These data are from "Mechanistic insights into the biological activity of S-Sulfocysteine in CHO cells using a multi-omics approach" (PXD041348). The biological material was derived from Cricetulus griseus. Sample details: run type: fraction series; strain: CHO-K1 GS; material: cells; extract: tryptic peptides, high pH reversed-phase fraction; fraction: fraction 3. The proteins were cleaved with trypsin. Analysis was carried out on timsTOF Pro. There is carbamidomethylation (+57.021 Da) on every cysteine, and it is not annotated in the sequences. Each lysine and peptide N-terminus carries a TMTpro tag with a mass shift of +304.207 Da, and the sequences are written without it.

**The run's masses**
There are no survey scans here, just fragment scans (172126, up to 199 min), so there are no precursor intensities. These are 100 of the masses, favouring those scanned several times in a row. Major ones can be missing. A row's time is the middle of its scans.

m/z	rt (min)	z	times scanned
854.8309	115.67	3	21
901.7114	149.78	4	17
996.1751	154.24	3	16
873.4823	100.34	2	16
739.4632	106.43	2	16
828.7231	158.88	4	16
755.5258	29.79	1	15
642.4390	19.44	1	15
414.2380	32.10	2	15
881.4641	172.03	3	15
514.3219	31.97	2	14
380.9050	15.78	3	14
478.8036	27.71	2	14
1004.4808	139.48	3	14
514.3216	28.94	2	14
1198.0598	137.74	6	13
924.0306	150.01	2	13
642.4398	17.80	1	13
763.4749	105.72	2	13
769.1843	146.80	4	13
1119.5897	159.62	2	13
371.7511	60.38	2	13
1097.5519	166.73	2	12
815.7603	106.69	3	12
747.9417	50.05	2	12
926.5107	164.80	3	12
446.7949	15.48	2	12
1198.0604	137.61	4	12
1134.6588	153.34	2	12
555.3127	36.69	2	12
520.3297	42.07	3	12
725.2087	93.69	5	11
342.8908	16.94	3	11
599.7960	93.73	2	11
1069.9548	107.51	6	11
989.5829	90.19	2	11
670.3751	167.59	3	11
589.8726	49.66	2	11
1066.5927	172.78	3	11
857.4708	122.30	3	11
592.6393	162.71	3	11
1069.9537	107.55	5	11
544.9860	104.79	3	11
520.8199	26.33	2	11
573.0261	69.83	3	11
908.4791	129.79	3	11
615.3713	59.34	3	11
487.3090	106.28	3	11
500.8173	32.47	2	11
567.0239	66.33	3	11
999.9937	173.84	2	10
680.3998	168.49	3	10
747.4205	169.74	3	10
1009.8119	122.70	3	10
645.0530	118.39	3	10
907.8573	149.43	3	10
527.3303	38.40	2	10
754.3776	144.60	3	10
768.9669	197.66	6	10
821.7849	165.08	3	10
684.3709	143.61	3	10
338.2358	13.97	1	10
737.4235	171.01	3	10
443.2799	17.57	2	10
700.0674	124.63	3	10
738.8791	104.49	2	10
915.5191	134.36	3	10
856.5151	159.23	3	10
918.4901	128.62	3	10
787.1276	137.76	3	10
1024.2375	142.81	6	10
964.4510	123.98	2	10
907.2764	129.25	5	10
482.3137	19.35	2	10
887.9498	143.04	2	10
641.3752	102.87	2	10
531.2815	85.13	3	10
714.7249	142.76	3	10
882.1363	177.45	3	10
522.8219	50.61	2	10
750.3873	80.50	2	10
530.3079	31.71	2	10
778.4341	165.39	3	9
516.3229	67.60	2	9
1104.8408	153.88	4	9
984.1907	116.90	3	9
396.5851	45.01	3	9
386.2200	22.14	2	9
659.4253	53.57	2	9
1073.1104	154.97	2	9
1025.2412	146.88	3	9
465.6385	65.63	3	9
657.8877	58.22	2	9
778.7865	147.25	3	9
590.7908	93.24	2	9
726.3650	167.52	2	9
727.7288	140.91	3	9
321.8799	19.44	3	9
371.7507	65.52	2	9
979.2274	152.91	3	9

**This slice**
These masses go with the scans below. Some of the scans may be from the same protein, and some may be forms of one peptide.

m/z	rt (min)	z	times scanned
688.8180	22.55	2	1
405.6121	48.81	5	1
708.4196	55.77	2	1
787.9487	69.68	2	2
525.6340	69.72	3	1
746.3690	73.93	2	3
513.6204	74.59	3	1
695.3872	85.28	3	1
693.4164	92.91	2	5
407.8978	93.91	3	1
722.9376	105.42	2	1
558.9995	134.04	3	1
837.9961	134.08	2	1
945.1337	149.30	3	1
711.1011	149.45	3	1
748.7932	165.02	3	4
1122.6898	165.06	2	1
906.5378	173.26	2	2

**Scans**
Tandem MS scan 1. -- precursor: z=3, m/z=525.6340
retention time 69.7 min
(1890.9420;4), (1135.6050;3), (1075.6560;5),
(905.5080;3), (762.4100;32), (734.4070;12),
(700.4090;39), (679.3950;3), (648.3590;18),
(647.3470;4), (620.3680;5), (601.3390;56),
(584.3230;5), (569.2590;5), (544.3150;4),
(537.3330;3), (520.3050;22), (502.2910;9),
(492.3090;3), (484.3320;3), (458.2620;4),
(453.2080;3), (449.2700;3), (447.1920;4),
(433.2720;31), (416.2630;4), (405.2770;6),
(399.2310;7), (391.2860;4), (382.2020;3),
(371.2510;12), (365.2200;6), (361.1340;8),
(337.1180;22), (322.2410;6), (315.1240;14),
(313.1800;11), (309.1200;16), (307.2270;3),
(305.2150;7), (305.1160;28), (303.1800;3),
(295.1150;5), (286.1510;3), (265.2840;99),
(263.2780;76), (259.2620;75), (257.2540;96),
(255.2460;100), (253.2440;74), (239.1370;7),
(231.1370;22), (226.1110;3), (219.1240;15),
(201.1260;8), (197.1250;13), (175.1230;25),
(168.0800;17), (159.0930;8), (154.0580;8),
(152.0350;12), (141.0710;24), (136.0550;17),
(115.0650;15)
Explained peaks: 303.1800 [y2]; 416.2630 [y3]; 544.3150 [y4]; 601.3390 [y5]; 700.4090 [y6]; 433.2720 [b1]; 520.3050 [b2]; 648.3590 [b3]; 762.4100 [b4]; 286.1510 [y2-NH3]; 399.2310 [y3-NH3]; 584.3230 [y5-NH3]; 502.2910 [b2-H2O]; 405.2770 [a1]; 492.3090 [a2]; 620.3680 [a3]; 734.4070 [a4]; 305.2150 [cleaved tag]
Best match: QSQNLVGQIQR, probability 0.99

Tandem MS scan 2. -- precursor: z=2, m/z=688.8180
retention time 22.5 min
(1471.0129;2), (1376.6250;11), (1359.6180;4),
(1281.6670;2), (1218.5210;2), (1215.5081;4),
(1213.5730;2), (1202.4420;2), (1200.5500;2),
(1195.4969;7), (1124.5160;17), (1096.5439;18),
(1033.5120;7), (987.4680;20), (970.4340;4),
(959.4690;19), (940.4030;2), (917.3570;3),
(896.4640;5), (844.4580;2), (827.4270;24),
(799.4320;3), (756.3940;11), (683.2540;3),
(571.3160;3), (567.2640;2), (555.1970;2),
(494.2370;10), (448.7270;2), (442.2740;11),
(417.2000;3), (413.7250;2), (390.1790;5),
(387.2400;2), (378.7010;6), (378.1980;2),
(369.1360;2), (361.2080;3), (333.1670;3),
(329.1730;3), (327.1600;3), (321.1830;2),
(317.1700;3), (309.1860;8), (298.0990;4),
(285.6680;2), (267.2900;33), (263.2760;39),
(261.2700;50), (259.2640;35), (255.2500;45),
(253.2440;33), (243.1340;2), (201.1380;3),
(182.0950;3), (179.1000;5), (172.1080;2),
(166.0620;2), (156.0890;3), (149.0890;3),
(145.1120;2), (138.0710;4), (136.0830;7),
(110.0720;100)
Explained peaks: 390.1790 [y3]; 442.2740 [b1]; 756.3940 [b4]; 378.7010 [b4^2]; 827.4270 [b5]; 987.4680 [b6]; 494.2370 [b6^2]; 1124.5160 [b7]; 917.3570 [y8-H2O]; 970.4340 [b6-NH3]; 959.4690 [a6]; 1376.6250 [prec]; 369.1360 [internal ACH]; 110.0720 [imm H]
Best match: HQADACHAY, probability 0.95

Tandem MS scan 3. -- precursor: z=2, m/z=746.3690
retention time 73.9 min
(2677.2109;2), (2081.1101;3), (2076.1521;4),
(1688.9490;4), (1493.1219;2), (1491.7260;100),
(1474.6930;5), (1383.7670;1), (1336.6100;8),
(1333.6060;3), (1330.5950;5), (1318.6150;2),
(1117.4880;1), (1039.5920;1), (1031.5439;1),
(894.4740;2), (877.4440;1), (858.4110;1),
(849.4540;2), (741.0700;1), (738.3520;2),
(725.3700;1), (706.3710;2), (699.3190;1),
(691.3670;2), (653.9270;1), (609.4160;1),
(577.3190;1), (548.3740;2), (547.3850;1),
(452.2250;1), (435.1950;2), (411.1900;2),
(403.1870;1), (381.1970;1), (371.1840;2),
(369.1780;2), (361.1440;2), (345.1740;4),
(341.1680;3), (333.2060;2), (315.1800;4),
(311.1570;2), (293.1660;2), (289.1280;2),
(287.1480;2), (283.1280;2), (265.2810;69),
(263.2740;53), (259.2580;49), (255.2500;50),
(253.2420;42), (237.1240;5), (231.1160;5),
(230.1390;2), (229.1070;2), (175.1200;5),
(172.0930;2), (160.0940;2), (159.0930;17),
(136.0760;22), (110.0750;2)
Explained peaks: 175.1200 [y1]; 452.2250 [y3]; 691.3670 [b5]; 877.4440 [b6]; 435.1950 [y3-NH3]; 849.4540 [a6]; 1491.7260 [prec]; 136.0760 [imm Y]; 159.0930 [imm W]
Best match: AGSNGWYNYR, probability 0.50

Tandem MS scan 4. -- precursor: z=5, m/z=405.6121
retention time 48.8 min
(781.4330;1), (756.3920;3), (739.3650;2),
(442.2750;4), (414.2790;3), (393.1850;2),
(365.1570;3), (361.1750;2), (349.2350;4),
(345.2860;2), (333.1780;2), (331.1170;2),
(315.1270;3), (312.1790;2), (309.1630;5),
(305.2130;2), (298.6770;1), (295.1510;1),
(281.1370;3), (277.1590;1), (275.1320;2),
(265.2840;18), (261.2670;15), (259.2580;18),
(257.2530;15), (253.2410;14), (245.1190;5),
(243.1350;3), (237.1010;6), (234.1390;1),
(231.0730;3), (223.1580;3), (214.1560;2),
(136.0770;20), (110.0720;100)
Explained peaks: 312.1790 [y2]; 277.1590 [y6^3]; 442.2750 [b1]; 756.3920 [b4]; 295.1510 [y2-NH3]; 739.3650 [b4-NH3]; 414.2790 [a1]; 110.0720 [imm H]; 136.0770 [imm Y]; 305.2130 [cleaved tag]
Best match: HQADACHAYQIIHR, probability 0.90

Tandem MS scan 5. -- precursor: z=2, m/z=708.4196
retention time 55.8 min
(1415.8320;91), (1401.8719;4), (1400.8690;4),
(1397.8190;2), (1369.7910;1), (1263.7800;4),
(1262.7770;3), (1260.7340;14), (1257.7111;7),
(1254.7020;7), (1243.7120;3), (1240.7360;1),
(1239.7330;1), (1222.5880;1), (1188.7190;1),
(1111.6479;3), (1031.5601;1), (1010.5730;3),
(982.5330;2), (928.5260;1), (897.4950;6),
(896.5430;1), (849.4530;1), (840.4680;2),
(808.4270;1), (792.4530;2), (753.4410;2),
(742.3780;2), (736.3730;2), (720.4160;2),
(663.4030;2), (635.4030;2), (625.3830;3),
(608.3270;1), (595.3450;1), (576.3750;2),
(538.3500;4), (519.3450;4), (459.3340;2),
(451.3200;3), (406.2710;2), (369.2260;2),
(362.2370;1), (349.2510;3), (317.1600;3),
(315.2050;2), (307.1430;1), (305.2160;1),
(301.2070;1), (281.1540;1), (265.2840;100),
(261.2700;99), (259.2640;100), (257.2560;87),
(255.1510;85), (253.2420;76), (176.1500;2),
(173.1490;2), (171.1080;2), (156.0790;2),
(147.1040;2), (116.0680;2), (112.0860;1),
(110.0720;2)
Explained peaks: 451.3200 [y1]; 538.3500 [y2]; 625.3830 [y3]; 753.4410 [y5]; 840.4680 [y6]; 897.4950 [y7]; 1010.5730 [y8]; 519.3450 [b2]; 576.3750 [b3]; 663.4030 [b4]; 720.4160 [b5]; 635.4030 [a4]; 1415.8320 [prec]; 305.2160 [cleaved tag]
Best match: TIGSGASSK, probability 0.90

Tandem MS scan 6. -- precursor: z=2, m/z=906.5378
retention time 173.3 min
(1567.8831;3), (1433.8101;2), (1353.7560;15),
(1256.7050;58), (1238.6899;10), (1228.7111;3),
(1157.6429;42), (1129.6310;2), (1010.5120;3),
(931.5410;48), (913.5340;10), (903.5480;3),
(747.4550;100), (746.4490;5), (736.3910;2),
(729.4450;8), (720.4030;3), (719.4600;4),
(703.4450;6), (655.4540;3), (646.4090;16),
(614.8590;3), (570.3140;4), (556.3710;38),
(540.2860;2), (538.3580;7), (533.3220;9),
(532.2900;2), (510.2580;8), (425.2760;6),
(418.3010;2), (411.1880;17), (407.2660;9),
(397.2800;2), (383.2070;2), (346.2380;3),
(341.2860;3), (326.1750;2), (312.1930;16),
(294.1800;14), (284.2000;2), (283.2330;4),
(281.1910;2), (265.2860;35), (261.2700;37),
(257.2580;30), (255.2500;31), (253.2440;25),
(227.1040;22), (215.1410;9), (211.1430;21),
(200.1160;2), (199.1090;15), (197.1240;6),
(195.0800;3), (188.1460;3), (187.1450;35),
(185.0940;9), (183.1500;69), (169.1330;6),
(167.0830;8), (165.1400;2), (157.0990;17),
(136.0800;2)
Explained peaks: 346.2380 [y3]; 556.3710 [y5]; 418.3010 [b1]; 533.3220 [b2]; 646.4090 [b3]; 747.4550 [b4]; 931.5410 [b6]; 1157.6429 [b8]; 1256.7050 [b9]; 1353.7560 [b10]; 1567.8831 [b12]; 538.3580 [y5-H2O]; 729.4450 [b4-H2O]; 913.5340 [b6-H2O]; 1238.6899 [b9-H2O]; 719.4600 [a4]; 903.5480 [a6]; 1228.7111 [a9]; 167.0830 [internal PS-H2O]; 183.1500 [internal PL-CO]; 185.0940 [internal PS]; 187.1450 [internal LT-CO]; 199.1090 [internal TP]; 211.1430 [internal PL]; 215.1410 [internal LT]; 227.1040 [internal PE]; 294.1800 [internal LTP-H2O]; 312.1930 [internal LTP]; 411.1880 [internal PSPE]; 425.2760 [internal PLTI]; 510.2580 [internal PSPEV]; 188.1460 [internal LT-CO+i]
Best match: LDLTPSPEVPLTIL, probability 0.99

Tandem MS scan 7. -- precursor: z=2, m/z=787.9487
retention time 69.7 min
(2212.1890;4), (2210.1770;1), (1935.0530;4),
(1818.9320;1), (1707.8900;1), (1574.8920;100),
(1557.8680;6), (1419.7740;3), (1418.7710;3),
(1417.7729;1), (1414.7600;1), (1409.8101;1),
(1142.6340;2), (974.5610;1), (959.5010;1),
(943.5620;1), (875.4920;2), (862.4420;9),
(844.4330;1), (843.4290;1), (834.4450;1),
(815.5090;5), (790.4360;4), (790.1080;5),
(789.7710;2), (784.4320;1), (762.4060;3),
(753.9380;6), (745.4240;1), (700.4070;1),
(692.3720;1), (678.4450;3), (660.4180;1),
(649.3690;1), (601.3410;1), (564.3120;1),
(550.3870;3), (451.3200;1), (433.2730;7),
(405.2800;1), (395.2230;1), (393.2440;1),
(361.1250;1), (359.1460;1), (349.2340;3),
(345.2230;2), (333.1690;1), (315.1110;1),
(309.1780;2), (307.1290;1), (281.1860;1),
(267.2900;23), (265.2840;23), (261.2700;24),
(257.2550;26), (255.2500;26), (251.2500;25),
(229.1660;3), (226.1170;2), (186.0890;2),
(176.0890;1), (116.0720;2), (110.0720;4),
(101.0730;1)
The same neutral mass as scan 1, at another charge and at about the same time. The peaks in common include that scan's b1, b4, y5 and y6.
Explained peaks: 601.3410 [y5]; 700.4070 [y6]; 1142.6340 [y10]; 433.2730 [b1]; 762.4060 [b4]; 875.4920 [b5]; 974.5610 [b6]; 405.2800 [a1]; 1574.8920 [prec]
Best match: QSQNLVGQIQR, probability 0.90

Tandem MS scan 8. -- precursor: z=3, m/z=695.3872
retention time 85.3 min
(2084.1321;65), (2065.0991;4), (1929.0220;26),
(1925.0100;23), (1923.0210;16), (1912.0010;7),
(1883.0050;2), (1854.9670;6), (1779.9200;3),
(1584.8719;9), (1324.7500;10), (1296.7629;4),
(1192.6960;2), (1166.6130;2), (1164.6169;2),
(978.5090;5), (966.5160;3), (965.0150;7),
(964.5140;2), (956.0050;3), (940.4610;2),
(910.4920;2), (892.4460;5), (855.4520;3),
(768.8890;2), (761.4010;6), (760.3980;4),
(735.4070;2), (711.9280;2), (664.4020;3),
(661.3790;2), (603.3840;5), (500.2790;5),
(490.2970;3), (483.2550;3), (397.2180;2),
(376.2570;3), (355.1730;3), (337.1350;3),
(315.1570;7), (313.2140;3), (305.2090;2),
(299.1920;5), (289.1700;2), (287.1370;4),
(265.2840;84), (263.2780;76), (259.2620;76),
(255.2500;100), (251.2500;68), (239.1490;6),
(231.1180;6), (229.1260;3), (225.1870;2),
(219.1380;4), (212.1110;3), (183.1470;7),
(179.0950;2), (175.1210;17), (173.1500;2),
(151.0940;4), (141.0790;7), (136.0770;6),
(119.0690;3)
Explained peaks: 175.1210 [y1]; 500.2790 [y4]; 760.3980 [y6]; 1192.6960 [y7]; 661.3790 [y8^2]; 376.2570 [b1]; 490.2970 [b2]; 603.3840 [b3]; 892.4460 [b5]; 1324.7500 [b6]; 1584.8719 [b8]; 483.2550 [y4-NH3]; 1296.7629 [a6]; 136.0770 [imm Y]
Best match: ANLCEKPYPIDR, probability 0.90

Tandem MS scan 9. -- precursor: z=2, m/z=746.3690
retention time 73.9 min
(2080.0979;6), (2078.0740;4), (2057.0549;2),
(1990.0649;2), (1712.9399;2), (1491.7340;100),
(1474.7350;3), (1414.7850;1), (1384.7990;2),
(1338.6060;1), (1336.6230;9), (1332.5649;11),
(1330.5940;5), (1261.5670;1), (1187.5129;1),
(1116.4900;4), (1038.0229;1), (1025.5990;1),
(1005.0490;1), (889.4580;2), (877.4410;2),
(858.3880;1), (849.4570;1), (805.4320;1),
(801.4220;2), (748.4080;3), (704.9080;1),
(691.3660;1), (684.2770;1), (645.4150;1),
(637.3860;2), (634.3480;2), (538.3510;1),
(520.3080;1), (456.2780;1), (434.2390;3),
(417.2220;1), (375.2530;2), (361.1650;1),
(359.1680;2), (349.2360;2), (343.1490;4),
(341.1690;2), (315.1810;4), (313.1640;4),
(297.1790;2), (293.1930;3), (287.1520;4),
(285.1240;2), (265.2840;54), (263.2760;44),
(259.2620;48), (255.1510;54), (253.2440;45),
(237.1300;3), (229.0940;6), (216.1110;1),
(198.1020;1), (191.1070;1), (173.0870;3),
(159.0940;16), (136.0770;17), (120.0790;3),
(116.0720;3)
Explained peaks: 858.3880 [y6]; 1116.4900 [y9]; 520.3080 [b3]; 634.3480 [b4]; 691.3660 [b5]; 877.4410 [b6]; 849.4570 [a6]; 1491.7340 [prec]; 136.0770 [imm Y]; 159.0940 [imm W]
Best match: AGSNGWYNYR, probability 0.50

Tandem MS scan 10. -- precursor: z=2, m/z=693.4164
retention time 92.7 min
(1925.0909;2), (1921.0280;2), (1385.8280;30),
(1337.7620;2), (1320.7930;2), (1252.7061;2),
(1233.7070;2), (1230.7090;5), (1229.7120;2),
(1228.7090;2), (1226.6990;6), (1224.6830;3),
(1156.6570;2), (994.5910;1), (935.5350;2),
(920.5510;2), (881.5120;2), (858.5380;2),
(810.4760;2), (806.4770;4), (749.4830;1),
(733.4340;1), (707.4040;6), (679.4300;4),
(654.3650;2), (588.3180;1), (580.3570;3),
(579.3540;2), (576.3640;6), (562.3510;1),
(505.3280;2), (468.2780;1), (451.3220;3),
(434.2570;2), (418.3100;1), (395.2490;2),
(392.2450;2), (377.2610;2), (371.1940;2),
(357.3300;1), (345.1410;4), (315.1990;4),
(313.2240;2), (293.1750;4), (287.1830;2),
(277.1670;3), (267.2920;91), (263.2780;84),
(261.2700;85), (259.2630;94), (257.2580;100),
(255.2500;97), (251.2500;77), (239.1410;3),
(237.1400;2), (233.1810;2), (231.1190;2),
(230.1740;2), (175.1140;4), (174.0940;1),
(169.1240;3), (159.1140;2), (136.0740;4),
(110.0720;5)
Explained peaks: 451.3220 [y1]; 580.3570 [y2]; 679.4300 [y3]; 810.4760 [y4]; 881.5120 [y5]; 994.5910 [y6]; 392.2450 [b1]; 505.3280 [b2]; 576.3640 [b3]; 707.4040 [b4]; 806.4770 [b5]; 935.5350 [b6]; 562.3510 [y2-H2O]; 1385.8280 [prec]
Best match: SLAMVEK, probability 0.90

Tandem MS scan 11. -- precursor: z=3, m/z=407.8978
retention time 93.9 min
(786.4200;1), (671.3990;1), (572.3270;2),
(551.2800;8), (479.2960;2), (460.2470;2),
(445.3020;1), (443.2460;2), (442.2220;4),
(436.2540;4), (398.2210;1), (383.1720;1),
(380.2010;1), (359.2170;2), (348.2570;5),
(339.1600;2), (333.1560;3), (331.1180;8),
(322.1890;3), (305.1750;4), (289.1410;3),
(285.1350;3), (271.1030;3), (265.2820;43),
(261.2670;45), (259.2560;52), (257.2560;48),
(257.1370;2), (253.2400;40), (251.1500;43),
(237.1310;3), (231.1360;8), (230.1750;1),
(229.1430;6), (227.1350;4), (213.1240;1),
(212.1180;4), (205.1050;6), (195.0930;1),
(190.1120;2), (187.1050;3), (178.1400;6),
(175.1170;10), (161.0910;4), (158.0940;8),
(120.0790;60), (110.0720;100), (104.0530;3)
Explained peaks: 175.1170 [y1]; 322.1890 [y2]; 572.3270 [y4]; 671.3990 [y5]; 786.4200 [y6]; 436.2540 [b1]; 551.2800 [b2]; 158.0940 [y1-NH3]; 442.2220 [y3-NH3]; 104.0530 [imm M]; 110.0720 [imm H]; 120.0790 [imm F]
Best match: MDVLHFR, probability 0.95

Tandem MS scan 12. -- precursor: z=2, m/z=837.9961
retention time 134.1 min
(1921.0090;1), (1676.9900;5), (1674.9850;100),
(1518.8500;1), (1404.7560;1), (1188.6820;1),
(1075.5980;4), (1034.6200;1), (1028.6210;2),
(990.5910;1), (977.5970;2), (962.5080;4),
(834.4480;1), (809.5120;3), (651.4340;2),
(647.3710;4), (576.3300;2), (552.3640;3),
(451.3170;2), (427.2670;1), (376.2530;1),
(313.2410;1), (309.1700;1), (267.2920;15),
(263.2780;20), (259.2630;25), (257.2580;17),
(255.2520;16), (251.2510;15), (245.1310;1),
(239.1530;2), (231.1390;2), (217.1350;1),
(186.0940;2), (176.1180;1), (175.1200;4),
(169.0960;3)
Explained peaks: 175.1200 [y1]; 1028.6210 [y9]; 376.2530 [b1]; 576.3300 [b3]; 647.3710 [b4]
Best match: AAEAPFVINAVIR, probability 0.90
Likely also present: TELADQLIQSAGPASAVTK [z=3] - 651.4340 [y3]; 809.5120 [y5]; 977.5970 [y7]; 1034.6200 [y8]; 1075.5980 [b7]; 1188.6820 [b8]; 1674.9850 [y14]

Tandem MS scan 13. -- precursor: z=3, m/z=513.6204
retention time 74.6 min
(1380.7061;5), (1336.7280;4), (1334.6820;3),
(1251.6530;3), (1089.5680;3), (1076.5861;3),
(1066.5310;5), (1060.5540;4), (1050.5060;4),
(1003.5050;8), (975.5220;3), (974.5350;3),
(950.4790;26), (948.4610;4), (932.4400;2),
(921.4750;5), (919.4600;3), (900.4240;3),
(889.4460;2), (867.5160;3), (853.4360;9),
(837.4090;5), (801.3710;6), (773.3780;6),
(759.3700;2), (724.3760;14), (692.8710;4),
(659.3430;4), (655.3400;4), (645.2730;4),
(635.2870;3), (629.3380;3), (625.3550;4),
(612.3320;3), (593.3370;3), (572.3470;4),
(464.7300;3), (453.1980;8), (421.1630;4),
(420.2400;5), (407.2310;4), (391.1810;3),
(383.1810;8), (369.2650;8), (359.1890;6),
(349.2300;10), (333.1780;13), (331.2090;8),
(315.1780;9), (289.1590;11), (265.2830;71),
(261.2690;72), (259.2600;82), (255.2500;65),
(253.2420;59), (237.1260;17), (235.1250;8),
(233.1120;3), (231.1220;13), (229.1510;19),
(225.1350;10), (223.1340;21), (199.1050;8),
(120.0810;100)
Explained peaks: 593.3370 [y5]; 724.3760 [y6]; 853.4360 [y7]; 950.4790 [y8]; 1251.6530 [b8]; 1089.5680 [y9-NH3]; 572.3470 [b2-NH3]; 120.0810 [imm F]
Best match: QRPEMGTFLR, probability 0.98

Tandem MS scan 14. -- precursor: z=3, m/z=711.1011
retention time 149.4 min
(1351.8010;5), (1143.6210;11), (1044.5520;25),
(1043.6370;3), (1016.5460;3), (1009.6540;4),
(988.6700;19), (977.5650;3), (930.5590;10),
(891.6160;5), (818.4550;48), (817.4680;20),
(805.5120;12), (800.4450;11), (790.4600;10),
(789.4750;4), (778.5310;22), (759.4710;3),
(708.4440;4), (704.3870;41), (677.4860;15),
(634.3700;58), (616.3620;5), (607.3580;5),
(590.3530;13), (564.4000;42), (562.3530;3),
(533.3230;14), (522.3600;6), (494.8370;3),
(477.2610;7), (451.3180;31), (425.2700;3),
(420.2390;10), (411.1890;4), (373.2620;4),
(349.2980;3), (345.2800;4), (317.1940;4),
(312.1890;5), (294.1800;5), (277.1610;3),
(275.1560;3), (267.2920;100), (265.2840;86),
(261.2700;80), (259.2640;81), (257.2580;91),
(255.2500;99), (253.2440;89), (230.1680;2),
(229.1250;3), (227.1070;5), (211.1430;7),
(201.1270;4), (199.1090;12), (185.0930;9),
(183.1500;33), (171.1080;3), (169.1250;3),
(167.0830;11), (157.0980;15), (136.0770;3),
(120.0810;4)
Explained peaks: 451.3180 [y1]; 564.4000 [y2]; 677.4860 [y3]; 778.5310 [y4]; 891.6160 [y5]; 988.6700 [y6]; 494.8370 [y6^2]; 420.2390 [b1]; 533.3230 [b2]; 634.3700 [b3]; 818.4550 [b5]; 1044.5520 [b7]; 1143.6210 [b8]; 616.3620 [b3-H2O]; 800.4450 [b5-H2O]; 790.4600 [a5]; 294.1800 [internal LTP-H2O]; 312.1890 [internal LTP]; 411.1890 [internal PSPE]
Best match: DLTPSPEVPLTILK, probability 0.99

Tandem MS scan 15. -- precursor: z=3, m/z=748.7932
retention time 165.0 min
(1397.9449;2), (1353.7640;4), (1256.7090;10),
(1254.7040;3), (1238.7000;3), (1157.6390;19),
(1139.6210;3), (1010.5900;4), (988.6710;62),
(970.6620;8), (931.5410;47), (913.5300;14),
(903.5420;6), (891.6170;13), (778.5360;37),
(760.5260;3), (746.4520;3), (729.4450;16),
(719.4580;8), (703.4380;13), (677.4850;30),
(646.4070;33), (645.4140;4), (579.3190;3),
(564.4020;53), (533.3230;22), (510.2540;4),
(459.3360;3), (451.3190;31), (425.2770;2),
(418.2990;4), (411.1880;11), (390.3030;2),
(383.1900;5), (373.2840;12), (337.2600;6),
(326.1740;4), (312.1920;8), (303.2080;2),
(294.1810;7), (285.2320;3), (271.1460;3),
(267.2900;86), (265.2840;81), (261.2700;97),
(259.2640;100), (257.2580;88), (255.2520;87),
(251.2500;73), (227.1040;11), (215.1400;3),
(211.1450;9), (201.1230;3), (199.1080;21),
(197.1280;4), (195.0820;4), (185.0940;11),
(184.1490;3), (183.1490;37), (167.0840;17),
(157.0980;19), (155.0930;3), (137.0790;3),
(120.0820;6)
Compared with scan 14, this peptide measures about 113.08 Da heavier. The peaks in common include scan 14's y1, y2, y3, y4, y5 and y6. Shifted by that mass: that scan's b1 to 533.3230 (b2 here), b2 to 646.4070 (b3 here), b5 to 931.5410 (b6 here), b7 to 1157.6390 (b8 here), b8 to 1256.7090 (b9 here).
Explained peaks: 451.3190 [y1]; 564.4020 [y2]; 677.4850 [y3]; 778.5360 [y4]; 891.6170 [y5]; 988.6710 [y6]; 418.2990 [b1]; 533.3230 [b2]; 646.4070 [b3]; 931.5410 [b6]; 1157.6390 [b8]; 1256.7090 [b9]; 1353.7640 [b10]; 760.5260 [y4-H2O]; 970.6620 [y6-H2O]; 729.4450 [b4-H2O]; 913.5300 [b6-H2O]; 1010.5900 [b7-H2O]; 1139.6210 [b8-H2O]; 1238.7000 [b9-H2O]; 390.3030 [a1]; 903.5420 [a6]; 294.1810 [internal LTP-H2O]; 312.1920 [internal LTP]; 383.1900 [internal TPSP]; 411.1880 [internal PSPE]; 425.2770 [internal PLTI]; 510.2540 [internal PSPEV]
Best match: LDLTPSPEVPLTILK, probability 0.99

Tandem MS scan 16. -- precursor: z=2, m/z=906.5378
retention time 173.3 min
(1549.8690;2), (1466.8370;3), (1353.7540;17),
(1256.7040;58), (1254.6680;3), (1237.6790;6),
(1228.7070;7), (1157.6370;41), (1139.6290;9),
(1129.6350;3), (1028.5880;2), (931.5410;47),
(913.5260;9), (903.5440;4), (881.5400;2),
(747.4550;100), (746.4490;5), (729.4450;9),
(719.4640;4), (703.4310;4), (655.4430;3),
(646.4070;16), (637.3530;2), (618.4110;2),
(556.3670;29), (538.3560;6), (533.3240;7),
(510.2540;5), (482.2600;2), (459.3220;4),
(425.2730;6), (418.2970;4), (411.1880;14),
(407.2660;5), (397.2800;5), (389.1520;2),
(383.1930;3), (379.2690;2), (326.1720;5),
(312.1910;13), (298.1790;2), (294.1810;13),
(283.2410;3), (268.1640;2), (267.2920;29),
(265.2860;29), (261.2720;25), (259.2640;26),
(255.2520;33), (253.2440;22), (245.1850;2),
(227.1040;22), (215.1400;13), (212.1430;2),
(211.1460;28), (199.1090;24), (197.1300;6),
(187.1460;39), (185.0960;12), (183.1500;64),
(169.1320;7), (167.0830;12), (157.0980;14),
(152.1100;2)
The same precursor as scan 6 and at about the same time. Recurring here: that scan's b2, b3, b4, b6, b8, b9, b10 and y5.
Explained peaks: 245.1850 [y2]; 556.3670 [y5]; 655.4430 [y6]; 881.5400 [y8]; 418.2970 [b1]; 533.3240 [b2]; 646.4070 [b3]; 747.4550 [b4]; 931.5410 [b6]; 1028.5880 [b7]; 1157.6370 [b8]; 1256.7040 [b9]; 1353.7540 [b10]; 1466.8370 [b11]; 538.3560 [y5-H2O]; 729.4450 [b4-H2O]; 913.5260 [b6-H2O]; 1139.6290 [b8-H2O]; 1549.8690 [b12-H2O]; 618.4110 [a3]; 719.4640 [a4]; 903.5440 [a6]; 1129.6350 [a8]; 1228.7070 [a9]; 169.1320 [internal VP-CO]; 197.1300 [internal VP]; 199.1090 [internal TP]; 215.1400 [internal LT]; 227.1040 [internal PE]; 294.1810 [internal LTP-H2O]; 312.1910 [internal LTP]; 326.1720 [internal PEV]; 383.1930 [internal TPSP]; 411.1880 [internal PSPE]; 425.2730 [internal PLTI]; 510.2540 [internal PSPEV]; 637.3530 [internal PEVPLT]
Best match: LDLTPSPEVPLTIL, probability 0.99

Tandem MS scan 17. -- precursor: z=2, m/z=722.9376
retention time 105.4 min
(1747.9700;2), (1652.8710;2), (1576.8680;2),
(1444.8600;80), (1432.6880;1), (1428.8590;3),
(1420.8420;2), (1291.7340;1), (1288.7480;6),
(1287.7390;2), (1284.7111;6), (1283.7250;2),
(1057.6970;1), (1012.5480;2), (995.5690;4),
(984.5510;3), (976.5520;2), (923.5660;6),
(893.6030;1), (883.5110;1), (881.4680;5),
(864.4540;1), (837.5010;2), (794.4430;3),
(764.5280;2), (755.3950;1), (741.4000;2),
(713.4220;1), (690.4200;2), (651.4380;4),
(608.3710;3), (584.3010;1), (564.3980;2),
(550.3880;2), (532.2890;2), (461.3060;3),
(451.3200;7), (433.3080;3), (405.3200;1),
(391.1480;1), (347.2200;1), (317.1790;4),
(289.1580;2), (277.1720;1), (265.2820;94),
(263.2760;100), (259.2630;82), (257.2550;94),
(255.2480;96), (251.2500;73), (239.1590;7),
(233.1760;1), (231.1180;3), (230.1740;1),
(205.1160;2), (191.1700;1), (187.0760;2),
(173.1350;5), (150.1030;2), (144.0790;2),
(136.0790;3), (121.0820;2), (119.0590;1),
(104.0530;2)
Explained peaks: 451.3200 [y1]; 564.3980 [y2]; 651.4380 [y3]; 837.5010 [y5]; 984.5510 [y6]; 461.3060 [b2]; 608.3710 [b3]; 794.4430 [b5]; 881.4680 [b6]; 976.5520 [b7-H2O]; 433.3080 [a2]; 1444.8600 [prec]
Best match: GVFDASLK, probability 0.90

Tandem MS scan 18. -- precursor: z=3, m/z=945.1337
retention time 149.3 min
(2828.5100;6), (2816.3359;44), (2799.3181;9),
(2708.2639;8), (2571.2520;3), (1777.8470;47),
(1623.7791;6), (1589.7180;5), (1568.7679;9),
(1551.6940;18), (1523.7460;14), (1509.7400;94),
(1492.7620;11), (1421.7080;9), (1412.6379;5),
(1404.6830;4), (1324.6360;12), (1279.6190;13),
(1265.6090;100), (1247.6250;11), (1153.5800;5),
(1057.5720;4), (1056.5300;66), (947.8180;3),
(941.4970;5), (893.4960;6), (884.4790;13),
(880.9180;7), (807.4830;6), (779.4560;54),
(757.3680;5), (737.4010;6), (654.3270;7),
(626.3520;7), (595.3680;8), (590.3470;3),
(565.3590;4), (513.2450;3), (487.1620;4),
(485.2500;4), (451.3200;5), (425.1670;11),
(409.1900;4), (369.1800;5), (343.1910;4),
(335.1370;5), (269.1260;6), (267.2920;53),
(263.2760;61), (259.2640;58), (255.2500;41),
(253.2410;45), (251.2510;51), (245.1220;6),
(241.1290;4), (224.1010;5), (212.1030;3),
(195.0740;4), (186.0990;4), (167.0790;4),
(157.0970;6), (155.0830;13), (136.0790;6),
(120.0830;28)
Explained peaks: 451.3200 [y1]; 595.3680 [y3]; 779.4560 [y5]; 893.4960 [y6]; 1265.6090 [y9]; 1509.7400 [y11]; 1623.7791 [y12]; 1777.8470 [y14]; 590.3470 [b3]; 737.4010 [b4]; 884.4790 [b5]; 941.4970 [b6]; 1056.5300 [b7]; 1153.5800 [b8]; 1324.6360 [b10]; 1421.7080 [b11]; 1568.7679 [b12]; 1247.6250 [y9-H2O]; 880.9180 [y14-NH3^2]; 1404.6830 [b11-NH3]; 155.0830 [internal PG]; 212.1030 [internal NP]; 269.1260 [internal PGN]; 487.1620 [internal PDCN]; 513.2450 [internal PGNPF]; 120.0830 [imm F]
Best match: LGDFFGDPGNPFPDCNPSGSK, probability 0.99

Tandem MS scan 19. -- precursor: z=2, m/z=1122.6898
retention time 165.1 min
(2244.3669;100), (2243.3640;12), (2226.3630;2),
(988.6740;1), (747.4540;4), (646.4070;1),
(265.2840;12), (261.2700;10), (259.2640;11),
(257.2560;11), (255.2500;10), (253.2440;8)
Against scan 14, the neutral mass is about 113.08 Da heavier. Shared peaks include scan 14's y6. Shifted by that mass: scan 14's b2 to 646.4070 (b3 here), b3 to 747.4540 (b4 here).
Explained peaks: 988.6740 [y6]; 646.4070 [b3]; 747.4540 [b4]; 2244.3669 [prec]
Best match: LDLTPSPEVPLTILK, probability 0.60

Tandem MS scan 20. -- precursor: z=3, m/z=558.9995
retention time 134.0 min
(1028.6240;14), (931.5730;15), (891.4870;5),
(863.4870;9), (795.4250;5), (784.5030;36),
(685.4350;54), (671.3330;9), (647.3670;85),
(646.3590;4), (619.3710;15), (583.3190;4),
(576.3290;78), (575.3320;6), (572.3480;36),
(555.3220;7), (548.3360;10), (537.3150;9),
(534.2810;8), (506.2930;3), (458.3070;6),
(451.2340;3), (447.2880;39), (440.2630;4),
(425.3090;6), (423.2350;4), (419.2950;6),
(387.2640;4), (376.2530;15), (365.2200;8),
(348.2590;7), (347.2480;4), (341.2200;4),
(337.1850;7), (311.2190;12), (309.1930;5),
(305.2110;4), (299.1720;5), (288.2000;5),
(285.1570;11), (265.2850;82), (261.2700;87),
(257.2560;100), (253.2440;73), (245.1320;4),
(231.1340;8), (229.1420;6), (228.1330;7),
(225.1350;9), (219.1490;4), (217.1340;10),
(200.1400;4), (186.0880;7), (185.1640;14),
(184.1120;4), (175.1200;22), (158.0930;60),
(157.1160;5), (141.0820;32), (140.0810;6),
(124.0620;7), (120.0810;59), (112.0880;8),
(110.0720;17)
The same neutral mass as scan 12, at another charge and at about the same time. The peaks in common include that scan's b1, b3, b4, y1 and y9.
Explained peaks: 175.1200 [y1]; 288.2000 [y2]; 458.3070 [y4]; 572.3480 [y5]; 685.4350 [y6]; 784.5030 [y7]; 931.5730 [y8]; 1028.6240 [y9]; 376.2530 [b1]; 447.2880 [b2]; 576.3290 [b3]; 647.3670 [b4]; 891.4870 [b6]; 158.0930 [y1-NH3]; 555.3220 [y5-NH3]; 348.2590 [a1]; 419.2950 [a2]; 548.3360 [a3]; 619.3710 [a4]; 863.4870 [a6]; 186.0880 [internal NA]; 200.1400 [internal IN-CO]; 228.1330 [internal IN]; 285.1570 [internal NAV]; 299.1720 [internal INA]; 112.0880 [imm R-NH3]; 120.0810 [imm F]
Best match: AAEAPFVINAVIR, probability 0.99

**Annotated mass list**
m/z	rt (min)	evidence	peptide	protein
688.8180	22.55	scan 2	HQADACHAY	Lgmn
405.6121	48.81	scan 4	HQADACHAYQIIHR	Lgmn
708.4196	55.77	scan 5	TIGSGASSK	Trip12
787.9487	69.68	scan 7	QSQNLVGQIQR	Lgmn
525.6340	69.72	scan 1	QSQNLVGQIQR	Lgmn
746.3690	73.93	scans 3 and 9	AGSNGWYNYR (uncertain)	Lgmn, if the peptide is right
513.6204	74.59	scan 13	QRPEMGTFLR	Tmem245
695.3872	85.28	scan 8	ANLCEKPYPIDR	Lgmn
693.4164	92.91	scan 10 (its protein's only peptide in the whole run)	SLAMVEK	Rad9a (rests on one peptide)
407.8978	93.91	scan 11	MDVLHFR	Tmem231
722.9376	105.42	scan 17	GVFDASLK	Tmem245
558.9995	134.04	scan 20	AAEAPFVINAVIR	Tmem231
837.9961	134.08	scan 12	AAEAPFVINAVIR	Tmem231
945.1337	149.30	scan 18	LGDFFGDPGNPFPDCNPSGSK	General transcription factor IIH subunit 3 (G3HX43)
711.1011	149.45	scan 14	DLTPSPEVPLTILK	Lgmn
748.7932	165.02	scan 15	LDLTPSPEVPLTILK	Lgmn
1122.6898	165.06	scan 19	LDLTPSPEVPLTILK (uncertain)	Lgmn, if the peptide is right
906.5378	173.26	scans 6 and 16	LDLTPSPEVPLTIL	Lgmn

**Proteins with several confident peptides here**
- Scans 1, 2, 4, 6, 7, 8, 14, 15 and 16: 7 peptides of Legumain (Lgmn, G3I1H5). These scans cover residues 50-63, 307-321, 332-342 and 414-425 of its 438 residues. Scans 3, 9 and 19 may belong here too.
- Scans 11, 12 and 20: 2 peptides of Transmembrane protein 231 (Tmem231, G3I4N6). These scans cover residues 115-121 and 238-250 of its 315 residues.
- Scans 13 and 17: 2 peptides of Transmembrane protein 245 (Tmem245, A0A8C2MMA4). These scans cover residues 335-344 and 710-717 of its 880 residues.